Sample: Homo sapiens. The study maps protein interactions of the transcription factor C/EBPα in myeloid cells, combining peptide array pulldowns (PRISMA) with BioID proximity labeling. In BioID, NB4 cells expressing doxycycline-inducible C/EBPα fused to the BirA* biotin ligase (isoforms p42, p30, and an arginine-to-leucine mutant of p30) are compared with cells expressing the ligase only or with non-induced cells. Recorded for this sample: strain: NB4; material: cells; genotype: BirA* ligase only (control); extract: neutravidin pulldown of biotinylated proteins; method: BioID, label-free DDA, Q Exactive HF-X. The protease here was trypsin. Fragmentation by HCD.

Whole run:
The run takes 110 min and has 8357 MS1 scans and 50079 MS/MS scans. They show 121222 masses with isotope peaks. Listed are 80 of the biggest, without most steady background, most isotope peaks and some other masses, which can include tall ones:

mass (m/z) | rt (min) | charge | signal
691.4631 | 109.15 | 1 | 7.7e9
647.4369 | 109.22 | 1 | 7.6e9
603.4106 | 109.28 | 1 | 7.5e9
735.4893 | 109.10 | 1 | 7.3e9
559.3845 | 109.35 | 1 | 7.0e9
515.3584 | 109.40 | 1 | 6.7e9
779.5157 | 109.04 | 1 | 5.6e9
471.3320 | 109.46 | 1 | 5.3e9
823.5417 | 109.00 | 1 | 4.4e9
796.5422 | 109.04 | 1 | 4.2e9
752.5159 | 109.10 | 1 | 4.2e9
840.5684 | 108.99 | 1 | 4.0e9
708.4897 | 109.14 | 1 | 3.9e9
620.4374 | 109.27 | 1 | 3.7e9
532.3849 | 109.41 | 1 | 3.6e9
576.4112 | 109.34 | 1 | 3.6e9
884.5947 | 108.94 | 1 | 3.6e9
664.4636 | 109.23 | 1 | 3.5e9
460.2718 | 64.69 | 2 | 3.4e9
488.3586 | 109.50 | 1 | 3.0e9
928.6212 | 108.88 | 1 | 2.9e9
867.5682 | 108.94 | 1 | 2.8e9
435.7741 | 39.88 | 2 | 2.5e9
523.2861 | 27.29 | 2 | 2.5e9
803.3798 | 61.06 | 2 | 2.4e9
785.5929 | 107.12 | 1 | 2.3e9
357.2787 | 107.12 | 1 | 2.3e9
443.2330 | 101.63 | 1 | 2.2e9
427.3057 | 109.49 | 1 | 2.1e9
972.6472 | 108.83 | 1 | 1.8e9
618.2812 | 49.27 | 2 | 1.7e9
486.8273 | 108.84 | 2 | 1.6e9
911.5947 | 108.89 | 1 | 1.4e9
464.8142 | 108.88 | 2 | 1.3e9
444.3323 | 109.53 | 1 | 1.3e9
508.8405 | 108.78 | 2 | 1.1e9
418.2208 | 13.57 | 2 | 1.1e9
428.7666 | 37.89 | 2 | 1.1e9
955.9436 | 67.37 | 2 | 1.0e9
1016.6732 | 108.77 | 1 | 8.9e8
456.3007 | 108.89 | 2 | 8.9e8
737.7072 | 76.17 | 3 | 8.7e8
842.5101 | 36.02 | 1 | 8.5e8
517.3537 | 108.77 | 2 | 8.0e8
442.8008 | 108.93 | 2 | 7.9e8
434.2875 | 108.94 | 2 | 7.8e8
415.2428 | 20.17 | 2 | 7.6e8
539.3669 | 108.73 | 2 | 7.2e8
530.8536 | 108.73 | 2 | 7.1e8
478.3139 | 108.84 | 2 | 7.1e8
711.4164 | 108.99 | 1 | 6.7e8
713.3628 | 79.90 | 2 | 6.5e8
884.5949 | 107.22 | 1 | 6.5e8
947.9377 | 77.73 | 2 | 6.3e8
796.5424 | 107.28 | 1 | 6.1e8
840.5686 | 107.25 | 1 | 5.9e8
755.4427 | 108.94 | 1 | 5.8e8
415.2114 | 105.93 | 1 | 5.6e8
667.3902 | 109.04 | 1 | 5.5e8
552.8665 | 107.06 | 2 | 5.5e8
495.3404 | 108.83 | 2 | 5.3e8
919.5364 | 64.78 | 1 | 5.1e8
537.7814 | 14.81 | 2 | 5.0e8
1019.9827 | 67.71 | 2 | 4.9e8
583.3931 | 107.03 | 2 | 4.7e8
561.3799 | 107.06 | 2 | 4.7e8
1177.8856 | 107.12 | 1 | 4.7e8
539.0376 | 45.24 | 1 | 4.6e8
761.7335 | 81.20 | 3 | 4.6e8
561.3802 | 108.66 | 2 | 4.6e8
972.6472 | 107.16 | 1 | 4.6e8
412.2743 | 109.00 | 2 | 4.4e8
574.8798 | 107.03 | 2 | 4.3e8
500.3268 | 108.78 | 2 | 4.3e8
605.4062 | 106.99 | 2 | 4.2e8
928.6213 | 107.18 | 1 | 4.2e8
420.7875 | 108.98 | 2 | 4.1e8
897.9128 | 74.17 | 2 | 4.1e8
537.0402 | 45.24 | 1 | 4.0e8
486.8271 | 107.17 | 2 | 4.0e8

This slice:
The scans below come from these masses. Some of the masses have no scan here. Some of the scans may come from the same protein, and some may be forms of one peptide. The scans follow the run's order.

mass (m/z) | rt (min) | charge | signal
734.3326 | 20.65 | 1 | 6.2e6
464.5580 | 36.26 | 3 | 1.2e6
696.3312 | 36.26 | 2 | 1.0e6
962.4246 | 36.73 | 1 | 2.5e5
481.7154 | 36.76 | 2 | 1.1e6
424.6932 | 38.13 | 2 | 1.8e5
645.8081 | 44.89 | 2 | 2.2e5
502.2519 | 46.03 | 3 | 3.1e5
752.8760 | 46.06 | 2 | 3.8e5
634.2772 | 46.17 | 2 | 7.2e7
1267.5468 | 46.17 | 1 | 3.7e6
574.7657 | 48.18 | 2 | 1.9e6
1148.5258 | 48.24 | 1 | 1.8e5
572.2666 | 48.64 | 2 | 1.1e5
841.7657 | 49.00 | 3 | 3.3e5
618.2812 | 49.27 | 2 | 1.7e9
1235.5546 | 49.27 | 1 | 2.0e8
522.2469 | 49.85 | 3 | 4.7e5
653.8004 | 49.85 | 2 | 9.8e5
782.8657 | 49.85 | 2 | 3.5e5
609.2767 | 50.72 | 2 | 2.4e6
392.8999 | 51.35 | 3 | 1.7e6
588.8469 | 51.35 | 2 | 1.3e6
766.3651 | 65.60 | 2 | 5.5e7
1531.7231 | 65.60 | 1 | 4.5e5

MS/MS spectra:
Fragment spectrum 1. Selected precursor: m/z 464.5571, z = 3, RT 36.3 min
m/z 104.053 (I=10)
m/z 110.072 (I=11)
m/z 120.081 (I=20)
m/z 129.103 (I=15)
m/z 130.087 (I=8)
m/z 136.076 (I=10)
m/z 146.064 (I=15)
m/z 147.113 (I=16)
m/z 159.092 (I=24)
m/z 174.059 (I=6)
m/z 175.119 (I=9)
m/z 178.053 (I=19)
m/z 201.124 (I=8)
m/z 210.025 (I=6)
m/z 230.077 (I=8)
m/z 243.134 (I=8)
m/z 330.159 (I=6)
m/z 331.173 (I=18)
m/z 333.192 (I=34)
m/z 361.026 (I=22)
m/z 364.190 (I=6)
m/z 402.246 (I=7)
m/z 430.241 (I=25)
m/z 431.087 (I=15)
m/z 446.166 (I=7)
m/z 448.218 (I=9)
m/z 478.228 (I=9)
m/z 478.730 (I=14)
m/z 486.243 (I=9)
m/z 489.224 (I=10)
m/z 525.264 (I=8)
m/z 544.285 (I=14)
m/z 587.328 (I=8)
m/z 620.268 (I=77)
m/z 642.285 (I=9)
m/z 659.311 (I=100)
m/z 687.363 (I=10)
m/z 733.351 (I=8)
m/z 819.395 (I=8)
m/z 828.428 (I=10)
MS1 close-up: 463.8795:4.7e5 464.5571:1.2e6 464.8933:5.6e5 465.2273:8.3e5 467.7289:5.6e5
Ion assignments:
- 147.113: y1 +K
- 333.192: y2 +W
- 448.218: y3 +D
- 620.268: y5 +GD
- 733.351: y6 +I
- 331.173: b3 +RSS
- 430.241: b4 +V
- 544.285: b5 +N
- 659.311: b6 +D
- 330.159: b6^2
- 129.103: y1-H2O
- 130.087: y1-NH3
- 642.285: b6-NH3
- 402.246: a4
- 230.077: internal ND
- 159.092: W immonium
Best hit: RSSVNDIGDDWK 0.99
Protein: Avidin (AVD, P02701, Gallus gallus), a common contaminant

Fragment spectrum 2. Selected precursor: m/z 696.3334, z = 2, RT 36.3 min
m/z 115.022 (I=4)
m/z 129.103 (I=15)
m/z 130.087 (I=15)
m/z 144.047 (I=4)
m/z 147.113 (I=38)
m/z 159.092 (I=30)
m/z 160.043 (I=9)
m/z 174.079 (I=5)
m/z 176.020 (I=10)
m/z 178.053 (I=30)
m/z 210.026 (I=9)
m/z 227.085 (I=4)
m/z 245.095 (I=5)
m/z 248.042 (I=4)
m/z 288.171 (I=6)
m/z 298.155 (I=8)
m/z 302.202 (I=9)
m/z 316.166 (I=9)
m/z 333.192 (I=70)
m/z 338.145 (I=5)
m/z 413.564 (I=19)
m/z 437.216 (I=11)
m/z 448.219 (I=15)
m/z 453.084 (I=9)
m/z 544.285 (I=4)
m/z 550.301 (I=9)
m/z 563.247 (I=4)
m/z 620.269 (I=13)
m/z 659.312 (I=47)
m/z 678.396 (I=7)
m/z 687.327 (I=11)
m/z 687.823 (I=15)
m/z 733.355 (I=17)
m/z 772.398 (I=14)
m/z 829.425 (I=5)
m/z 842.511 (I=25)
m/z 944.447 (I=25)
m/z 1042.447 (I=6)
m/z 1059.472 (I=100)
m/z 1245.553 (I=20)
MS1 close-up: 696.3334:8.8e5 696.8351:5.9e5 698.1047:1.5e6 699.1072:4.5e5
Same neutral mass as scan 1, in a different charge state and at about the same time. The peaks in common include that scan's b5, b6, y1, y2, y3, y5 and y6.
Ion assignments:
- 147.113: y1 +K
- 333.192: y2 +W
- 448.219: y3 +D
- 563.247: y4 +D
- 620.269: y5 +G
- 733.355: y6 +I
- 544.285: b5
- 659.312: b6 +D
- 772.398: b7 +I
- 829.425: b8 +G
- 944.447: b9 +D
- 1059.472: b10 +D
- 1245.553: b11 +W
- 129.103: y1-H2O
- 130.087: y1-NH3
- 316.166: y2-NH3
- 1042.447: b10-NH3
- 687.327: precursor-H2O^2
- 687.823: precursor-NH3^2
- 159.092: W immonium
Best hit: RSSVNDIGDDWK 0.99
Protein: Avidin (AVD, P02701, Gallus gallus), a common contaminant

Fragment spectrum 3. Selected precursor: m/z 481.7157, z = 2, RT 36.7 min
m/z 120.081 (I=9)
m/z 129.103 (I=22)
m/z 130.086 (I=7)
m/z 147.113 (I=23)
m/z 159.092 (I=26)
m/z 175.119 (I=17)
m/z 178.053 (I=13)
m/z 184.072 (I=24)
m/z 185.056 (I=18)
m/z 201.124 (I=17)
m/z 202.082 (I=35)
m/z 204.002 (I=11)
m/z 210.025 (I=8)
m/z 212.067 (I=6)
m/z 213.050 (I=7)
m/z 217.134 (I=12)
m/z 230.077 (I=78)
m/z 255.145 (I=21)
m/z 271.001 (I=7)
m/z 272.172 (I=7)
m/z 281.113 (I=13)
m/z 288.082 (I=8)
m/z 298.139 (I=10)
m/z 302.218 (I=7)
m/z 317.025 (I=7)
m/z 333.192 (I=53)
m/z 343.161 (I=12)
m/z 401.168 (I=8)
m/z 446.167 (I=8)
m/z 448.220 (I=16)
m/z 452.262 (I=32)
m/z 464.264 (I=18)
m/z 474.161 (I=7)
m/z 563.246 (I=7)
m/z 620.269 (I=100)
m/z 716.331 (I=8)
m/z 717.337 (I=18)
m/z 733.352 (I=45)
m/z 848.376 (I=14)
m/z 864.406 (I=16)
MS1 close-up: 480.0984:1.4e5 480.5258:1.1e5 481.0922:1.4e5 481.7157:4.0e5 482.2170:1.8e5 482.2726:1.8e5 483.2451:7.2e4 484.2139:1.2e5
Relative to scan 1, the neutral mass is about 429.23 Da lighter. Recurring here: scan 1's y1, y2, y3, y5 and y6. Shifted by that mass: that scan's b6 to 230.077 (b2 here).
Ion assignments:
- 147.113: y1 +K
- 333.192: y2 +W
- 448.220: y3 +D
- 563.246: y4 +D
- 620.269: y5 +G
- 733.352: y6 +I
- 848.376: y7 +D
- 230.077: b2 +ND
- 343.161: b3 +I
- 129.103: y1-H2O
- 130.086: y1-NH3
- 716.331: y6-NH3
- 212.067: b2-H2O
- 213.050: b2-NH3
- 202.082: a2
- 288.082: internal GDD
- 401.168: internal DIGD
- 474.161: internal GDDW
- 159.092: W immonium
Best hit: NDIGDDWK 0.99
Protein: Avidin (AVD, P02701, Gallus gallus), a common contaminant

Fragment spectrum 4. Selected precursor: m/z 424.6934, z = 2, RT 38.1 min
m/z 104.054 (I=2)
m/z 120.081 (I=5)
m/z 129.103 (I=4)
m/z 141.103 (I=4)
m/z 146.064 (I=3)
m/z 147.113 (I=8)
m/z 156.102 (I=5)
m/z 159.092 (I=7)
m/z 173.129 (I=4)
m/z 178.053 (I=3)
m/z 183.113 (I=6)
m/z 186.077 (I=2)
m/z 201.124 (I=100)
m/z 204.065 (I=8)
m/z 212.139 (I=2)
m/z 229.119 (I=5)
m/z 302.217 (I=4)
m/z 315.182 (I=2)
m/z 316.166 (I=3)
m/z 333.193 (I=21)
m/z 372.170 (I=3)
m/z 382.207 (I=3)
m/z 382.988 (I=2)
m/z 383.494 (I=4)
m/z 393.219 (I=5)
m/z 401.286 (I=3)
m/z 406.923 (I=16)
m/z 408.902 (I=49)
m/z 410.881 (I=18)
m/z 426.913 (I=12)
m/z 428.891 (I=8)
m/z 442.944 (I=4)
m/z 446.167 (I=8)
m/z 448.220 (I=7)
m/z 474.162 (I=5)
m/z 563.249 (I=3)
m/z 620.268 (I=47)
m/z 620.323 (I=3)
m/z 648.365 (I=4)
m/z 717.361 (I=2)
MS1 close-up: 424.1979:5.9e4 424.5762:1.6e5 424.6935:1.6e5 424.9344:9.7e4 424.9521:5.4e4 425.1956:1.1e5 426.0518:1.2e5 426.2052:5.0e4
Compared with scan 3, this peptide measures about 114.04 Da lighter. The peaks in common include that scan's y1, y2, y3, y4 and y5. Shifted by that mass: scan 3's b3 to 229.119 (b2 here).
Ion assignments:
- 147.113: y1 +K
- 333.193: y2 +W
- 448.220: y3 +D
- 563.249: y4 +D
- 620.268: y5 +G
- 229.119: b2 +DI
- 129.103: y1-H2O
- 315.182: y2-H2O
- 316.166: y2-NH3
- 201.124: a2
- 474.162: internal GDDW
- 159.092: W immonium
Best hit: DIGDDWK 0.99
Protein: Avidin (AVD, P02701, Gallus gallus), a common contaminant

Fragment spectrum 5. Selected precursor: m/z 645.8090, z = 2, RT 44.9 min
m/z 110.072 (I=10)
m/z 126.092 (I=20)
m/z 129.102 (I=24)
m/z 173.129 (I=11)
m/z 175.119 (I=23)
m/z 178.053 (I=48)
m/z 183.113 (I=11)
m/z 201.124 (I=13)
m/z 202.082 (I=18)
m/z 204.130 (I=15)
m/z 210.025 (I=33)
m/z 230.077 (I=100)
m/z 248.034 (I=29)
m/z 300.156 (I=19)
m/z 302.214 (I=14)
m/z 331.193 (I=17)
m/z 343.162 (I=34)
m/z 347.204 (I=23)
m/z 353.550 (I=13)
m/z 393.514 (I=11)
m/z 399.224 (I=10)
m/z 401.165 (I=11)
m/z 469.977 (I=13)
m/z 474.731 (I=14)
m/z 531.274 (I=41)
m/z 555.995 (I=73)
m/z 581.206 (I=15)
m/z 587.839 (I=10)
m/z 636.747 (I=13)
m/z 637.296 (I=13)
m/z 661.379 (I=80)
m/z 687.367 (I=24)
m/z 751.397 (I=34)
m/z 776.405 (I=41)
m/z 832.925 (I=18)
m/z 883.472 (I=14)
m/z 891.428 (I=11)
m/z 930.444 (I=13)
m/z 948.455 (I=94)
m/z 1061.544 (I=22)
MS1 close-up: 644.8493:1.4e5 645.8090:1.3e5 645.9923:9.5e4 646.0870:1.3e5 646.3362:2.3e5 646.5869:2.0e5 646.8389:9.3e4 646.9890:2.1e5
Against scan 3, this peptide measures about 328.19 Da heavier. Recurring here: scan 3's b2 and b3. Shifted by that mass: scan 3's y2 to 661.379 (y5 here), y3 to 776.405 (y6 here), y4 to 891.428 (y7 here), y5 to 948.455 (y8 here), y6 to 1061.544 (y9 here).
Ion assignments:
- 175.119: y1 +R
- 347.204: y3 +AT
- 661.379: y5 +WK
- 331.193: y5^2
- 776.405: y6 +D
- 891.428: y7 +D
- 948.455: y8 +G
- 474.731: y8^2
- 1061.544: y9 +I
- 531.274: y9^2
- 230.077: b2 +ND
- 343.162: b3 +I
- 930.444: y8-H2O
- 202.082: a2
- 637.296: precursor-NH3^2
- 401.165: internal DIGD
Best hit: NDIGDDWKATR 0.99
Protein: Avidin (AVD, P02701, Gallus gallus), a common contaminant

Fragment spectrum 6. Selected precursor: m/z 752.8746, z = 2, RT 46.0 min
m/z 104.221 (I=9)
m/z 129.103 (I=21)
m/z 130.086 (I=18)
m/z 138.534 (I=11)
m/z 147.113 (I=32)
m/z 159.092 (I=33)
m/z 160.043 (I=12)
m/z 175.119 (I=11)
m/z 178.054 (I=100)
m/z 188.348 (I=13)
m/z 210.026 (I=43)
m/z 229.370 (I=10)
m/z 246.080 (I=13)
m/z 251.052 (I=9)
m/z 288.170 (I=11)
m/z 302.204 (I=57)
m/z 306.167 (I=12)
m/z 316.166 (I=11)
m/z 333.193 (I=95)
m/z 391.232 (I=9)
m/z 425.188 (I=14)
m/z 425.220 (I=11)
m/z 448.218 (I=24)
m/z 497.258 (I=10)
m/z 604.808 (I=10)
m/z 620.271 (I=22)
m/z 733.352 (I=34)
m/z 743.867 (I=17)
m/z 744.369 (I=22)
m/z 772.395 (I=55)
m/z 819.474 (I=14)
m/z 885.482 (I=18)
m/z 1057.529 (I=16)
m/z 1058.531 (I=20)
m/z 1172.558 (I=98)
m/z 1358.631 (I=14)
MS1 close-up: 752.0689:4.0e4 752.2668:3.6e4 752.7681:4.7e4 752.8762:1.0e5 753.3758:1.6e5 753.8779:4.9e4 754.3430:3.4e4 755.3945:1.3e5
Relative to scan 2, this peptide measures about 113.08 Da heavier. Shared peaks include that scan's y1, y2, y3, y5 and y6. Moved by the same mass: scan 2's b6 to 772.395 (b7 here), b7 to 885.482 (b8 here), b9 to 1057.529 (b10 here), b10 to 1172.558 (b11 here), b11 to 1358.631 (b12 here).
Ion assignments:
- 147.113: y1 +K
- 333.193: y2 +W
- 448.218: y3 +D
- 620.271: y5 +GD
- 733.352: y6 +I
- 772.395: b7
- 885.482: b8 +I
- 1057.529: b10 +GD
- 1172.558: b11 +D
- 1358.631: b12 +W
- 129.103: y1-H2O
- 130.086: y1-NH3
- 316.166: y2-NH3
- 743.867: precursor-H2O^2
- 159.092: W immonium
- 744.369: precursor-H2O^2 M+1
- 1058.531: b10 M+1
Best hit: LRSSVNDIGDDWK 0.90
Protein: Avidin (AVD, P02701, Gallus gallus), a common contaminant

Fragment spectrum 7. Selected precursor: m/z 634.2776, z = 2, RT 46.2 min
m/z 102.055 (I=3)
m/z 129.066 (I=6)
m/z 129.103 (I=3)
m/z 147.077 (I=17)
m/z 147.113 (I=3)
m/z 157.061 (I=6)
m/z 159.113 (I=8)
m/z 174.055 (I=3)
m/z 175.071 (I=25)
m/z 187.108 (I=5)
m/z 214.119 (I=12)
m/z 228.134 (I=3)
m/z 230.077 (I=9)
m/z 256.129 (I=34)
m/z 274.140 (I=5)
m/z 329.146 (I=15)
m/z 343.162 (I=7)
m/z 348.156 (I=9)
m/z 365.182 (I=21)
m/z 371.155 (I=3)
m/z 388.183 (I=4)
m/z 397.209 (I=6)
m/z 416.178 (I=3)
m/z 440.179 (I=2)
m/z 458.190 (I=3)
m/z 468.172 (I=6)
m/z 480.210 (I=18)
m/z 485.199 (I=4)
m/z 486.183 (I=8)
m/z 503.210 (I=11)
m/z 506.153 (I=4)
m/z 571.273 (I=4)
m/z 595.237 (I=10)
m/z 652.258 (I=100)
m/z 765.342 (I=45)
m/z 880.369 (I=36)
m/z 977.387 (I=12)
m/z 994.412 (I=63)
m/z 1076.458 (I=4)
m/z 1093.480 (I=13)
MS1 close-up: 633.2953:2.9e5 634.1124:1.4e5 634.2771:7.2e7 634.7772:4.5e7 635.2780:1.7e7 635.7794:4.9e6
Ion assignments:
- 147.113: y1 +K
- 365.182: y2 +W[+31.9898]
- 480.210: y3 +D
- 595.237: y4 +D
- 652.258: y5 +G
- 765.342: y6 +I
- 880.369: y7 +D
- 994.412: y8 +N
- 1093.480: y9 +V
- 175.071: b2 +SS
- 274.140: b3 +V
- 388.183: b4 +N
- 503.210: b5 +D
- 129.103: y1-H2O
- 348.156: y2-NH3
- 977.387: y8-NH3
- 1076.458: y9-NH3
- 157.061: b2-H2O
- 256.129: b3-H2O
- 371.155: b4-NH3
- 485.199: b5-H2O
- 486.183: b5-NH3
- 147.077: a2
- 159.113: internal SV-CO
- 187.108: internal SV
- 214.119: internal VN
- 230.077: internal ND
- 329.146: internal VND
- 343.162: internal NDI
- 416.178: internal SVND
- 506.153: internal GDDW[+31.9898]
Best hit: SSVNDIGDDW[+31.9898]K 0.90
Protein: Avidin (AVD, P02701, Gallus gallus), a common contaminant

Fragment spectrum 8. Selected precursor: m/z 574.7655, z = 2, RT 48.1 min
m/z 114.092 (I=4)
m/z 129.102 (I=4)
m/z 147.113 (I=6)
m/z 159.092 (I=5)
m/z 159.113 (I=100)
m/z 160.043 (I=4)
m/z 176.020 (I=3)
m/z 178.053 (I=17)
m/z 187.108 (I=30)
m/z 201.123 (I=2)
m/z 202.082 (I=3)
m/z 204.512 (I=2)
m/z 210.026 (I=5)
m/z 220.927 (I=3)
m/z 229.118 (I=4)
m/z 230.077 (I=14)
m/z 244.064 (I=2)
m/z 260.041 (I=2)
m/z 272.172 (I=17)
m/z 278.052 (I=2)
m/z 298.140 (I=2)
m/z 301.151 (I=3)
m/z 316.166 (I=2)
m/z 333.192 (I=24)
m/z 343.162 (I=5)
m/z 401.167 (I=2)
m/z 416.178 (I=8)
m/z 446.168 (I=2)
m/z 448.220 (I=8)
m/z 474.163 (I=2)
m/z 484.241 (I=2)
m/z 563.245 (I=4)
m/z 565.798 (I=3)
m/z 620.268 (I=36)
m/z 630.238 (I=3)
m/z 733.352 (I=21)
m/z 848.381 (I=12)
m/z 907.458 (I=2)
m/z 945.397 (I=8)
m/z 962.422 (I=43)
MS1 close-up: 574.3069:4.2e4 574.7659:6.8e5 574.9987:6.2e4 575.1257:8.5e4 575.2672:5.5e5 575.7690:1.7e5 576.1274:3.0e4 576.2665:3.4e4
Against scan 3, this peptide measures about 186.10 Da heavier. Recurring here: scan 3's y1, y2, y3, y4, y5, y6 and y7. Moved by the same mass: that scan's b2 to 416.178 (b4 here).
Ion assignments:
- 147.113: y1 +K
- 333.192: y2 +W
- 448.220: y3 +D
- 563.245: y4 +D
- 620.268: y5 +G
- 733.352: y6 +I
- 848.381: y7 +D
- 962.422: y8 +N
- 187.108: b2 +SV
- 301.151: b3 +N
- 416.178: b4 +D
- 129.102: y1-H2O
- 316.166: y2-NH3
- 945.397: y8-NH3
- 159.113: a2
- 201.123: internal DI-CO
- 202.082: internal ND-CO
- 229.118: internal DI
- 230.077: internal ND
- 343.162: internal NDI
- 401.167: internal DIGD
- 474.163: internal GDDW
- 159.092: W immonium
Best hit: SVNDIGDDWK 0.99
Protein: Avidin (AVD, P02701, Gallus gallus), a common contaminant

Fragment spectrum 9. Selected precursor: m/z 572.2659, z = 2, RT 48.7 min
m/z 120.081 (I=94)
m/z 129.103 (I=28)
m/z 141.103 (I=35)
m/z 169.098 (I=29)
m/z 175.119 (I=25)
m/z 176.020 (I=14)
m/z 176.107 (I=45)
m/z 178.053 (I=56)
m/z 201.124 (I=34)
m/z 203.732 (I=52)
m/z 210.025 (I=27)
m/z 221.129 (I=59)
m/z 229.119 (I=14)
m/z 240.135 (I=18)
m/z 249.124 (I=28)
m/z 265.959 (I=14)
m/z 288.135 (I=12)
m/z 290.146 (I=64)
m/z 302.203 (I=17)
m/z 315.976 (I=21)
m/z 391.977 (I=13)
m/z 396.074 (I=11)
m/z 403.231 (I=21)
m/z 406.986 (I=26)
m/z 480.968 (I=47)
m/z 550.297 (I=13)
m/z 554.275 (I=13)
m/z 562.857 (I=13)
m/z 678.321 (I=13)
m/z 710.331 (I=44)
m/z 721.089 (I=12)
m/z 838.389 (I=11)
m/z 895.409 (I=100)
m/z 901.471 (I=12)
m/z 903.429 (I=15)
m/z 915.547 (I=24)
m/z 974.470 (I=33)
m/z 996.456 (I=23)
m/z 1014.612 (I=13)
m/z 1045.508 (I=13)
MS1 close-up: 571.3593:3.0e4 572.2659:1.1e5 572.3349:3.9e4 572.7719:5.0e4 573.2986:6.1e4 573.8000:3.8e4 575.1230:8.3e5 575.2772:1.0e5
Ion assignments:
- 175.119: y1 +R
- 290.146: y2 +D
- 403.231: y3 +I
- 550.297: y4 +F
- 710.331: y5 +C[+57.0215]
- 838.389: y6 +Q
- 895.409: y7 +G
- 996.456: y8 +T
- 249.124: b2 +FT
- 288.135: b3-H2O
- 221.129: a2
- 201.124: internal ID-CO
- 229.119: internal ID
- 120.081: F immonium
Best hit: FTGQC[+57.0215]FIDR 0.99
Protein: Avidin (AVD, P02701, Gallus gallus), a common contaminant

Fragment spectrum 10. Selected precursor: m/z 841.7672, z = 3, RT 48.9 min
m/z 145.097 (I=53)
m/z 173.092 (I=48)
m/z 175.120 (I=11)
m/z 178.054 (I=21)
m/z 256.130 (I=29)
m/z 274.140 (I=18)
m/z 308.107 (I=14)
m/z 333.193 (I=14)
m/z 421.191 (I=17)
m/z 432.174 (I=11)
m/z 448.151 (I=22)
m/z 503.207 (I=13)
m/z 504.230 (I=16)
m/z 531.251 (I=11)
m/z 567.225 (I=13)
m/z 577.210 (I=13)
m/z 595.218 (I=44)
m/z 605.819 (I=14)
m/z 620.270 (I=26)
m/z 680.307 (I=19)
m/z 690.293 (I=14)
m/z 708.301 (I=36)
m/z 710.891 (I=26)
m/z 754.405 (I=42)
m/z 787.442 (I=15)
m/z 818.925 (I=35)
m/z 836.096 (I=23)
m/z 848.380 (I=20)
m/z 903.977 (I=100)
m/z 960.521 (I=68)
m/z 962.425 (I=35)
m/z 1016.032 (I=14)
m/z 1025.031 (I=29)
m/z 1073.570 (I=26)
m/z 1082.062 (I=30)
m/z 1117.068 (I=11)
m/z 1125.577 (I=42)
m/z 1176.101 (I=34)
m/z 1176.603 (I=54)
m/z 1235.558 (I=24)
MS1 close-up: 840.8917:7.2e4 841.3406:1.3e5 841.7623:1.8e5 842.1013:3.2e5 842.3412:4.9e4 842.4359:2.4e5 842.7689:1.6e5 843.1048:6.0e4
Ion assignments:
- 333.193: y2 +WK
- 620.270: y5 +GDD
- 848.380: y7 +DI
- 962.425: y8 +N
- 531.251: y9^2 +V
- 1235.558: y11 +SS
Best hit: EVLKTM[+15.9949]WLLRSSVNDIGDDWK at M+2 0.85
Protein: Avidin (AVD, P02701, Gallus gallus), a common contaminant

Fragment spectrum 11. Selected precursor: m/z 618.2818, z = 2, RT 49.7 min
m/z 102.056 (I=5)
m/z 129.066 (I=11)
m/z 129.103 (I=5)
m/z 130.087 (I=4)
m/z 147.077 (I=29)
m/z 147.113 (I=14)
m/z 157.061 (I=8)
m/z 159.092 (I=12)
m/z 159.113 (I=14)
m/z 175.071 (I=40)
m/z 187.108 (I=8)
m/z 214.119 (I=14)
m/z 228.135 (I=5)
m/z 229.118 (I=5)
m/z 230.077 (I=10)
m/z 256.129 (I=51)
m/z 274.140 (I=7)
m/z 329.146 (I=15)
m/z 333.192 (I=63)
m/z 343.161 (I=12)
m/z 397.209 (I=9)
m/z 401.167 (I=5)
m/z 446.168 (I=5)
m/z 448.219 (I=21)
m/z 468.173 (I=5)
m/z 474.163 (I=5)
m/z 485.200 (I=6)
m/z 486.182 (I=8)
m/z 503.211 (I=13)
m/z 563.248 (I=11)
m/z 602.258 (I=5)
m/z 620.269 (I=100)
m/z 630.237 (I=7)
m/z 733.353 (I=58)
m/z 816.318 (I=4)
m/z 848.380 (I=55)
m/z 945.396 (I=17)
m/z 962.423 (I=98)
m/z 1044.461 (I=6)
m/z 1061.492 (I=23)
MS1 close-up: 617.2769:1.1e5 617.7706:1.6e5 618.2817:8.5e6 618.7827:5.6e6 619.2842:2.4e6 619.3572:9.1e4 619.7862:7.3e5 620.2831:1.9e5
Relative to scan 7, this peptide measures about 31.99 Da lighter. Shared peaks include that scan's b2, b3, b5 and y1. Shifted by that mass: that scan's y2 to 333.192, y3 to 448.219, y4 to 563.248, y5 to 620.269, y6 to 733.353.
Ion assignments:
- 147.113: y1 +K
- 333.192: y2 +W
- 448.219: y3 +D
- 563.248: y4 +D
- 620.269: y5 +G
- 733.353: y6 +I
- 848.380: y7 +D
- 962.423: y8 +N
- 1061.492: y9 +V
- 175.071: b2 +SS
- 274.140: b3 +V
- 503.211: b5 +ND
- 129.103: y1-H2O
- 130.087: y1-NH3
- 602.258: y5-H2O
- 945.396: y8-NH3
- 1044.461: y9-NH3
- 157.061: b2-H2O
- 256.129: b3-H2O
- 485.200: b5-H2O
- 486.182: b5-NH3
- 147.077: a2
- 159.113: internal SV-CO
- 187.108: internal SV
- 214.119: internal VN
- 229.118: internal DI
- 230.077: internal ND
- 329.146: internal VND
- 343.161: internal NDI
- 401.167: internal DIGD
- 474.163: internal GDDW
- 159.092: W immonium
Best hit: SSVNDIGDDWK 0.99
Protein: Avidin (AVD, P02701, Gallus gallus), a common contaminant

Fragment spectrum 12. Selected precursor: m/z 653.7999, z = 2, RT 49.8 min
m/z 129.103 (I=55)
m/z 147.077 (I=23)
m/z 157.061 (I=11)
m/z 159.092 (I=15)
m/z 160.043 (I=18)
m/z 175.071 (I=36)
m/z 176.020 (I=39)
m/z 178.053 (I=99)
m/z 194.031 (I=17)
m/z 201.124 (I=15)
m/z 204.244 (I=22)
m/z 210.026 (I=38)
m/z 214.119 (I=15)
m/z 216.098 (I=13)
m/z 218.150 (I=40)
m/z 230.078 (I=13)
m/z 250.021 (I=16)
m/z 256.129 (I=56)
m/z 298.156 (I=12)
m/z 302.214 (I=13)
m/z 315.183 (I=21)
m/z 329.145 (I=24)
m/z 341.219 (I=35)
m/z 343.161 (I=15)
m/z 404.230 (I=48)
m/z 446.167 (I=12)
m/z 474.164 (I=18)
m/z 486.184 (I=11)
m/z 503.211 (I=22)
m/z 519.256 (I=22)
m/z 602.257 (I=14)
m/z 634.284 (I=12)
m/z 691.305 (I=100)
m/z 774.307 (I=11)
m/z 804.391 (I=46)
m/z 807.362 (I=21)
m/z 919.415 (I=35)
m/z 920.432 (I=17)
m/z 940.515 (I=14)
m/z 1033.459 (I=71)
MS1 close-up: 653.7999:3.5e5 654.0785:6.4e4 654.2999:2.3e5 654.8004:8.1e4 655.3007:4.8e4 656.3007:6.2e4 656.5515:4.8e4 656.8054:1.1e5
Compared with scan 11, this peptide measures about 71.04 Da heavier. Shared peaks include that scan's b2 and b5. Moved by the same mass: that scan's y1 to 218.150 (y2 here), y2 to 404.230 (y3 here), y3 to 519.256 (y4 here), y4 to 634.284 (y5 here), y5 to 691.305 (y6 here).
Ion assignments:
- 218.150: y2 +KA
- 404.230: y3 +W
- 519.256: y4 +D
- 634.284: y5 +D
- 691.305: y6 +G
- 804.391: y7 +I
- 919.415: y8 +D
- 1033.459: y9 +N
- 175.071: b2 +SS
- 503.211: b5 +VND
- 201.124: y2-NH3
- 157.061: b2-H2O
- 256.129: b3-H2O
- 486.184: b5-NH3
- 147.077: a2
- 214.119: internal VN
- 230.078: internal ND
- 315.183: internal WK
- 329.145: internal VND
- 343.161: internal NDI
- 474.164: internal GDDW
- 159.092: W immonium
Best hit: SSVNDIGDDWKA 0.99
Protein: Avidin (AVD, P02701, Gallus gallus), a common contaminant

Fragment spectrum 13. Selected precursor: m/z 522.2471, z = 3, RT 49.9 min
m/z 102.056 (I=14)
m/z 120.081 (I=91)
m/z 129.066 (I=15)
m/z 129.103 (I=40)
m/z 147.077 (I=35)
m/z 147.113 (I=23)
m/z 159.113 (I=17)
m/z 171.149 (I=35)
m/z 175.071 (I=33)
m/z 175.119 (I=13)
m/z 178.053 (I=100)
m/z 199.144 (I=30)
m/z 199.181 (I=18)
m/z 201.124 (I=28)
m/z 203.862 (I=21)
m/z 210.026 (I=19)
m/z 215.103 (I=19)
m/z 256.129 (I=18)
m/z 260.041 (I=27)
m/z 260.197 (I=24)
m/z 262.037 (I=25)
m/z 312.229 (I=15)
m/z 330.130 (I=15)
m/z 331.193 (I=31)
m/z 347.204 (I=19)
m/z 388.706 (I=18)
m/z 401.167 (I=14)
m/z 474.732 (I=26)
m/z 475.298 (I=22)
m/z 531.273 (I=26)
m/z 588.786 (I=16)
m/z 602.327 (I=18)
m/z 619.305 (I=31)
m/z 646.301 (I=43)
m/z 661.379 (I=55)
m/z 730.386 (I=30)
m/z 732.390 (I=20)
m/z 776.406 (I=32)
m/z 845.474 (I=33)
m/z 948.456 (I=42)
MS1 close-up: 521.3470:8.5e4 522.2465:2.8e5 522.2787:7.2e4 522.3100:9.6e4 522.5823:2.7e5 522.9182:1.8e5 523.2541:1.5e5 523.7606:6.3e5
Relative to scan 5, this peptide measures about 274.12 Da heavier. Recurring here: that scan's y1, y3, y5, y5^2, y6, y8, y8^2 and y9^2.
Ion assignments:
- 175.119: y1 +R
- 347.204: y3 +AT
- 475.298: y4 +K
- 661.379: y5 +W
- 331.193: y5^2
- 776.406: y6 +D
- 388.706: y6^2
- 948.456: y8 +GD
- 474.732: y8^2
- 531.273: y9^2 +I
- 588.786: y10^2 +D
- 646.301: y11^2 +N[+0.9840]
- 175.071: b2 +SS
- 256.129: b3-H2O
- 147.077: a2
- 330.130: internal VN[+0.9840]D
- 401.167: internal N[+0.9840]DIG
Best hit: SSVN[+0.9840]DIGDDWKATR 0.99
Protein: Avidin (AVD, P02701, Gallus gallus), a common contaminant

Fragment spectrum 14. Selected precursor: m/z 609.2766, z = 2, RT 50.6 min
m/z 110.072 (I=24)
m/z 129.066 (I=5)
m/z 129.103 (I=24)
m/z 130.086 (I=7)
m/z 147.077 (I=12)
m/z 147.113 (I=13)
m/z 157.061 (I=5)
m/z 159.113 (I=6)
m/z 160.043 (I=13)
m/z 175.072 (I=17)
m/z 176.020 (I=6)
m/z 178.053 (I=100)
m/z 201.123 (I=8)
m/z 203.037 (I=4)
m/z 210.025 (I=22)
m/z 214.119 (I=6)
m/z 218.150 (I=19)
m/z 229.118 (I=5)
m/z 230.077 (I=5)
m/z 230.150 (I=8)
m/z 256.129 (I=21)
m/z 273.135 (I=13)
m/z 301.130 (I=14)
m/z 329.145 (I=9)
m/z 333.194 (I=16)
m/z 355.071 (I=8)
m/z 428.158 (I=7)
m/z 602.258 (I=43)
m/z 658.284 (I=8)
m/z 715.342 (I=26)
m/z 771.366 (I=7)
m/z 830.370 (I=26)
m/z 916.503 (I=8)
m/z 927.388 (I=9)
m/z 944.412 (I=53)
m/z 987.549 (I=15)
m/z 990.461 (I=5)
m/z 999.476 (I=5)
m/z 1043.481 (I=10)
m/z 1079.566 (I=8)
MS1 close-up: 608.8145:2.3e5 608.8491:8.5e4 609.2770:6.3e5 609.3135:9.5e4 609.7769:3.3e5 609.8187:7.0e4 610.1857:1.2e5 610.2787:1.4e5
Ion assignments:
- 147.113: y1 +K
- 333.194: y2 +W
- 602.258: y5 +GD[-18.0106]D
- 715.342: y6 +I
- 830.370: y7 +D
- 944.412: y8 +N
- 1043.481: y9 +V
- 175.072: b2 +SS
- 129.103: y1-H2O
- 130.086: y1-NH3
- 927.388: y8-NH3
- 157.061: b2-H2O
- 256.129: b3-H2O
- 147.077: a2
- 201.123: internal DI-CO
- 214.119: internal VN
- 229.118: internal DI
- 230.077: internal ND
- 329.145: internal VND
Best hit: SSVNDIGD[-18.0106]DWK 0.45; else SSVNDIGDD[-18.0106]WK 0.45
Protein: Avidin (AVD, P02701, Gallus gallus), a common contaminant

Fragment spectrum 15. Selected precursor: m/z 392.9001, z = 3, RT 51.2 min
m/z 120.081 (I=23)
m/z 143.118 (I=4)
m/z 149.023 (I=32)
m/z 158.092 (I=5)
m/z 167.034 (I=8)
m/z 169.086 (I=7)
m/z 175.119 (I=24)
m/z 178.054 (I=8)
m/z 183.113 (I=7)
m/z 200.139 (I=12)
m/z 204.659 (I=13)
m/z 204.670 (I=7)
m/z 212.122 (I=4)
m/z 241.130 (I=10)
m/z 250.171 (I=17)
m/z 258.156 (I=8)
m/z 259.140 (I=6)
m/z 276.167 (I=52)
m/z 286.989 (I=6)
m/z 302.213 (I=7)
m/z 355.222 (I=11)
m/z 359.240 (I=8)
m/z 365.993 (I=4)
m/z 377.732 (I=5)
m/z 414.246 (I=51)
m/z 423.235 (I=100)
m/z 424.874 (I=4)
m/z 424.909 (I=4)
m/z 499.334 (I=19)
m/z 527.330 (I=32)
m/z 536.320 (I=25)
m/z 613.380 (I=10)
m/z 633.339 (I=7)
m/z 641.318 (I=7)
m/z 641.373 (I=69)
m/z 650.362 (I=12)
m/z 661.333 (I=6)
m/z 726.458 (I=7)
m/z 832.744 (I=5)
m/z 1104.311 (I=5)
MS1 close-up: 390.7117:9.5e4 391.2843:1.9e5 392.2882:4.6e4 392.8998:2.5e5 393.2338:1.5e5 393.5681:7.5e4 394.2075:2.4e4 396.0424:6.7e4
Ion assignments:
- 175.119: y1 +R
- 276.167: y2 +T
- 423.235: y3 +F
- 212.122: y3^2
- 536.320: y4 +I
- 650.362: y5 +N
- 258.156: b2 +TR
- 414.246: b4 +VG
- 527.330: b5 +I
- 641.373: b6 +N
- 377.732: b7^2 +I
- 158.092: y1-NH3
- 259.140: y2-NH3
- 633.339: y5-NH3
- 241.130: b2-NH3
- 499.334: a5
- 613.380: a6
- 120.081: F immonium
Best hit: TRVGINIFTR 0.99
Protein: Avidin (AVD, P02701, Gallus gallus), a common contaminant

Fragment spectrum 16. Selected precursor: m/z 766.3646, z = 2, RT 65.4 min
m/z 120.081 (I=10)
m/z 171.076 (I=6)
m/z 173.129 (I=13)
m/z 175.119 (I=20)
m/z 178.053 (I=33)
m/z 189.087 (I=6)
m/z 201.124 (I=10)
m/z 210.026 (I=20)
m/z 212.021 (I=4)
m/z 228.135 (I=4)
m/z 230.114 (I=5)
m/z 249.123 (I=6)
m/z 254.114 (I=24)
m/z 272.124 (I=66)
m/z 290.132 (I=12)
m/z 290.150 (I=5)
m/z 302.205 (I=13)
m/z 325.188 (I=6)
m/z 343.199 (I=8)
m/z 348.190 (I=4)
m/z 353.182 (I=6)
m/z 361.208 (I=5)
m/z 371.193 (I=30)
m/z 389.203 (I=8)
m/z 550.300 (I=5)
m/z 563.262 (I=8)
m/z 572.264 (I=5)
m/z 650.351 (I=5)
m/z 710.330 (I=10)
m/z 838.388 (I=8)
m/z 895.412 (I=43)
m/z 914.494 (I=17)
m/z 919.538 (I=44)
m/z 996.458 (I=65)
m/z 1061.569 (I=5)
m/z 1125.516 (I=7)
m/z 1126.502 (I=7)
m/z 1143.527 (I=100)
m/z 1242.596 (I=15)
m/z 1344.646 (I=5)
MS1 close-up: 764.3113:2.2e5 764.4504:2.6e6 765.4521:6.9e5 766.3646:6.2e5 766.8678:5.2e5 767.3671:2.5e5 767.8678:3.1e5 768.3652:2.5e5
Relative to scan 9, this peptide measures about 388.20 Da heavier. Shared peaks include that scan's y1, y2, y4, y5, y6, y7 and y8.
Ion assignments:
- 175.119: y1 +R
- 290.150: y2 +D
- 550.300: y4 +FI
- 710.330: y5 +C[+57.0215]
- 838.388: y6 +Q
- 895.412: y7 +G
- 996.458: y8 +T
- 1143.527: y9 +F
- 572.264: y9^2
- 189.087: b2 +ST
- 290.132: b3 +T
- 389.203: b4 +V
- 1125.516: y9-H2O
- 1126.502: y9-NH3
- 563.262: y9-H2O^2
- 171.076: b2-H2O
- 272.124: b3-H2O
- 371.193: b4-H2O
- 361.208: a4
- 173.129: internal TV-CO
- 201.124: internal TV
- 249.123: internal FT
- 348.190: internal TVF
- 120.081: F immonium
Best hit: STTVFTGQC[+57.0215]FIDR 0.99
Protein: Avidin (AVD, P02701, Gallus gallus), a common contaminant

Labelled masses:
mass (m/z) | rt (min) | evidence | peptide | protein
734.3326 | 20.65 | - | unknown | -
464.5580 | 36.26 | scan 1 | RSSVNDIGDDWK | AVD of Gallus gallus, a contaminant
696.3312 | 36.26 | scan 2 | RSSVNDIGDDWK | AVD of Gallus gallus, a contaminant
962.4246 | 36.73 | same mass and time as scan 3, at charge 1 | NDIGDDWK | AVD of Gallus gallus, a contaminant
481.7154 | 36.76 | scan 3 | NDIGDDWK | AVD of Gallus gallus, a contaminant
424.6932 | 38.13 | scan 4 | DIGDDWK | AVD of Gallus gallus, a contaminant
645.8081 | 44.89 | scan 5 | NDIGDDWKATR | AVD of Gallus gallus, a contaminant
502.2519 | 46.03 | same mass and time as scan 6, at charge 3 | LRSSVNDIGDDWK | AVD of Gallus gallus, a contaminant
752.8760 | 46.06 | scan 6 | LRSSVNDIGDDWK | AVD of Gallus gallus, a contaminant
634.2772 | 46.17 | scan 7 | SSVNDIGDDW[+31.9898]K | AVD of Gallus gallus, a contaminant
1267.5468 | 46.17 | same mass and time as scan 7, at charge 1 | SSVNDIGDDW[+31.9898]K | AVD of Gallus gallus, a contaminant
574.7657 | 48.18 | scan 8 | SVNDIGDDWK | AVD of Gallus gallus, a contaminant
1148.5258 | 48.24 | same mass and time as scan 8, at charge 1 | SVNDIGDDWK | AVD of Gallus gallus, a contaminant
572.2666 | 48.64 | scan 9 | FTGQC[+57.0215]FIDR | AVD of Gallus gallus, a contaminant
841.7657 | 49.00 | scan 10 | EVLKTM[+15.9949]WLLRSSVNDIGDDWK at M+2 | AVD of Gallus gallus, a contaminant
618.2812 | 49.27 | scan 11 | SSVNDIGDDWK | AVD of Gallus gallus, a contaminant
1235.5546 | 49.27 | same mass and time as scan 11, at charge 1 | SSVNDIGDDWK | AVD of Gallus gallus, a contaminant
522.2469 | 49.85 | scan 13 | SSVN[+0.9840]DIGDDWKATR | AVD of Gallus gallus, a contaminant
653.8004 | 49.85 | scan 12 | SSVNDIGDDWKA | AVD of Gallus gallus, a contaminant
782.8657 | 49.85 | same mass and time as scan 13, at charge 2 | SSVN[+0.9840]DIGDDWKATR | AVD of Gallus gallus, a contaminant
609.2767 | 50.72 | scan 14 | SSVNDIGD[-18.0106]DWK (site uncertain) | AVD of Gallus gallus, a contaminant
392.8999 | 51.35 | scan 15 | TRVGINIFTR | AVD of Gallus gallus, a contaminant
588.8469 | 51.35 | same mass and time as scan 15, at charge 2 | TRVGINIFTR | AVD of Gallus gallus, a contaminant
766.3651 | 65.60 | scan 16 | STTVFTGQC[+57.0215]FIDR | AVD of Gallus gallus, a contaminant
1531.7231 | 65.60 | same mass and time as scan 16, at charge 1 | STTVFTGQC[+57.0215]FIDR | AVD of Gallus gallus, a contaminant

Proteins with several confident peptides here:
- Scans 1, 2, 3, 4, 5, 6, 7, 8, 9, 10, 11, 12, 13, 14, 15 and 16: 13 peptides of Avidin (AVD, P02701, Gallus gallus), a common contaminant. These scans cover residues 99-111 and 115-146 of its 152 residues.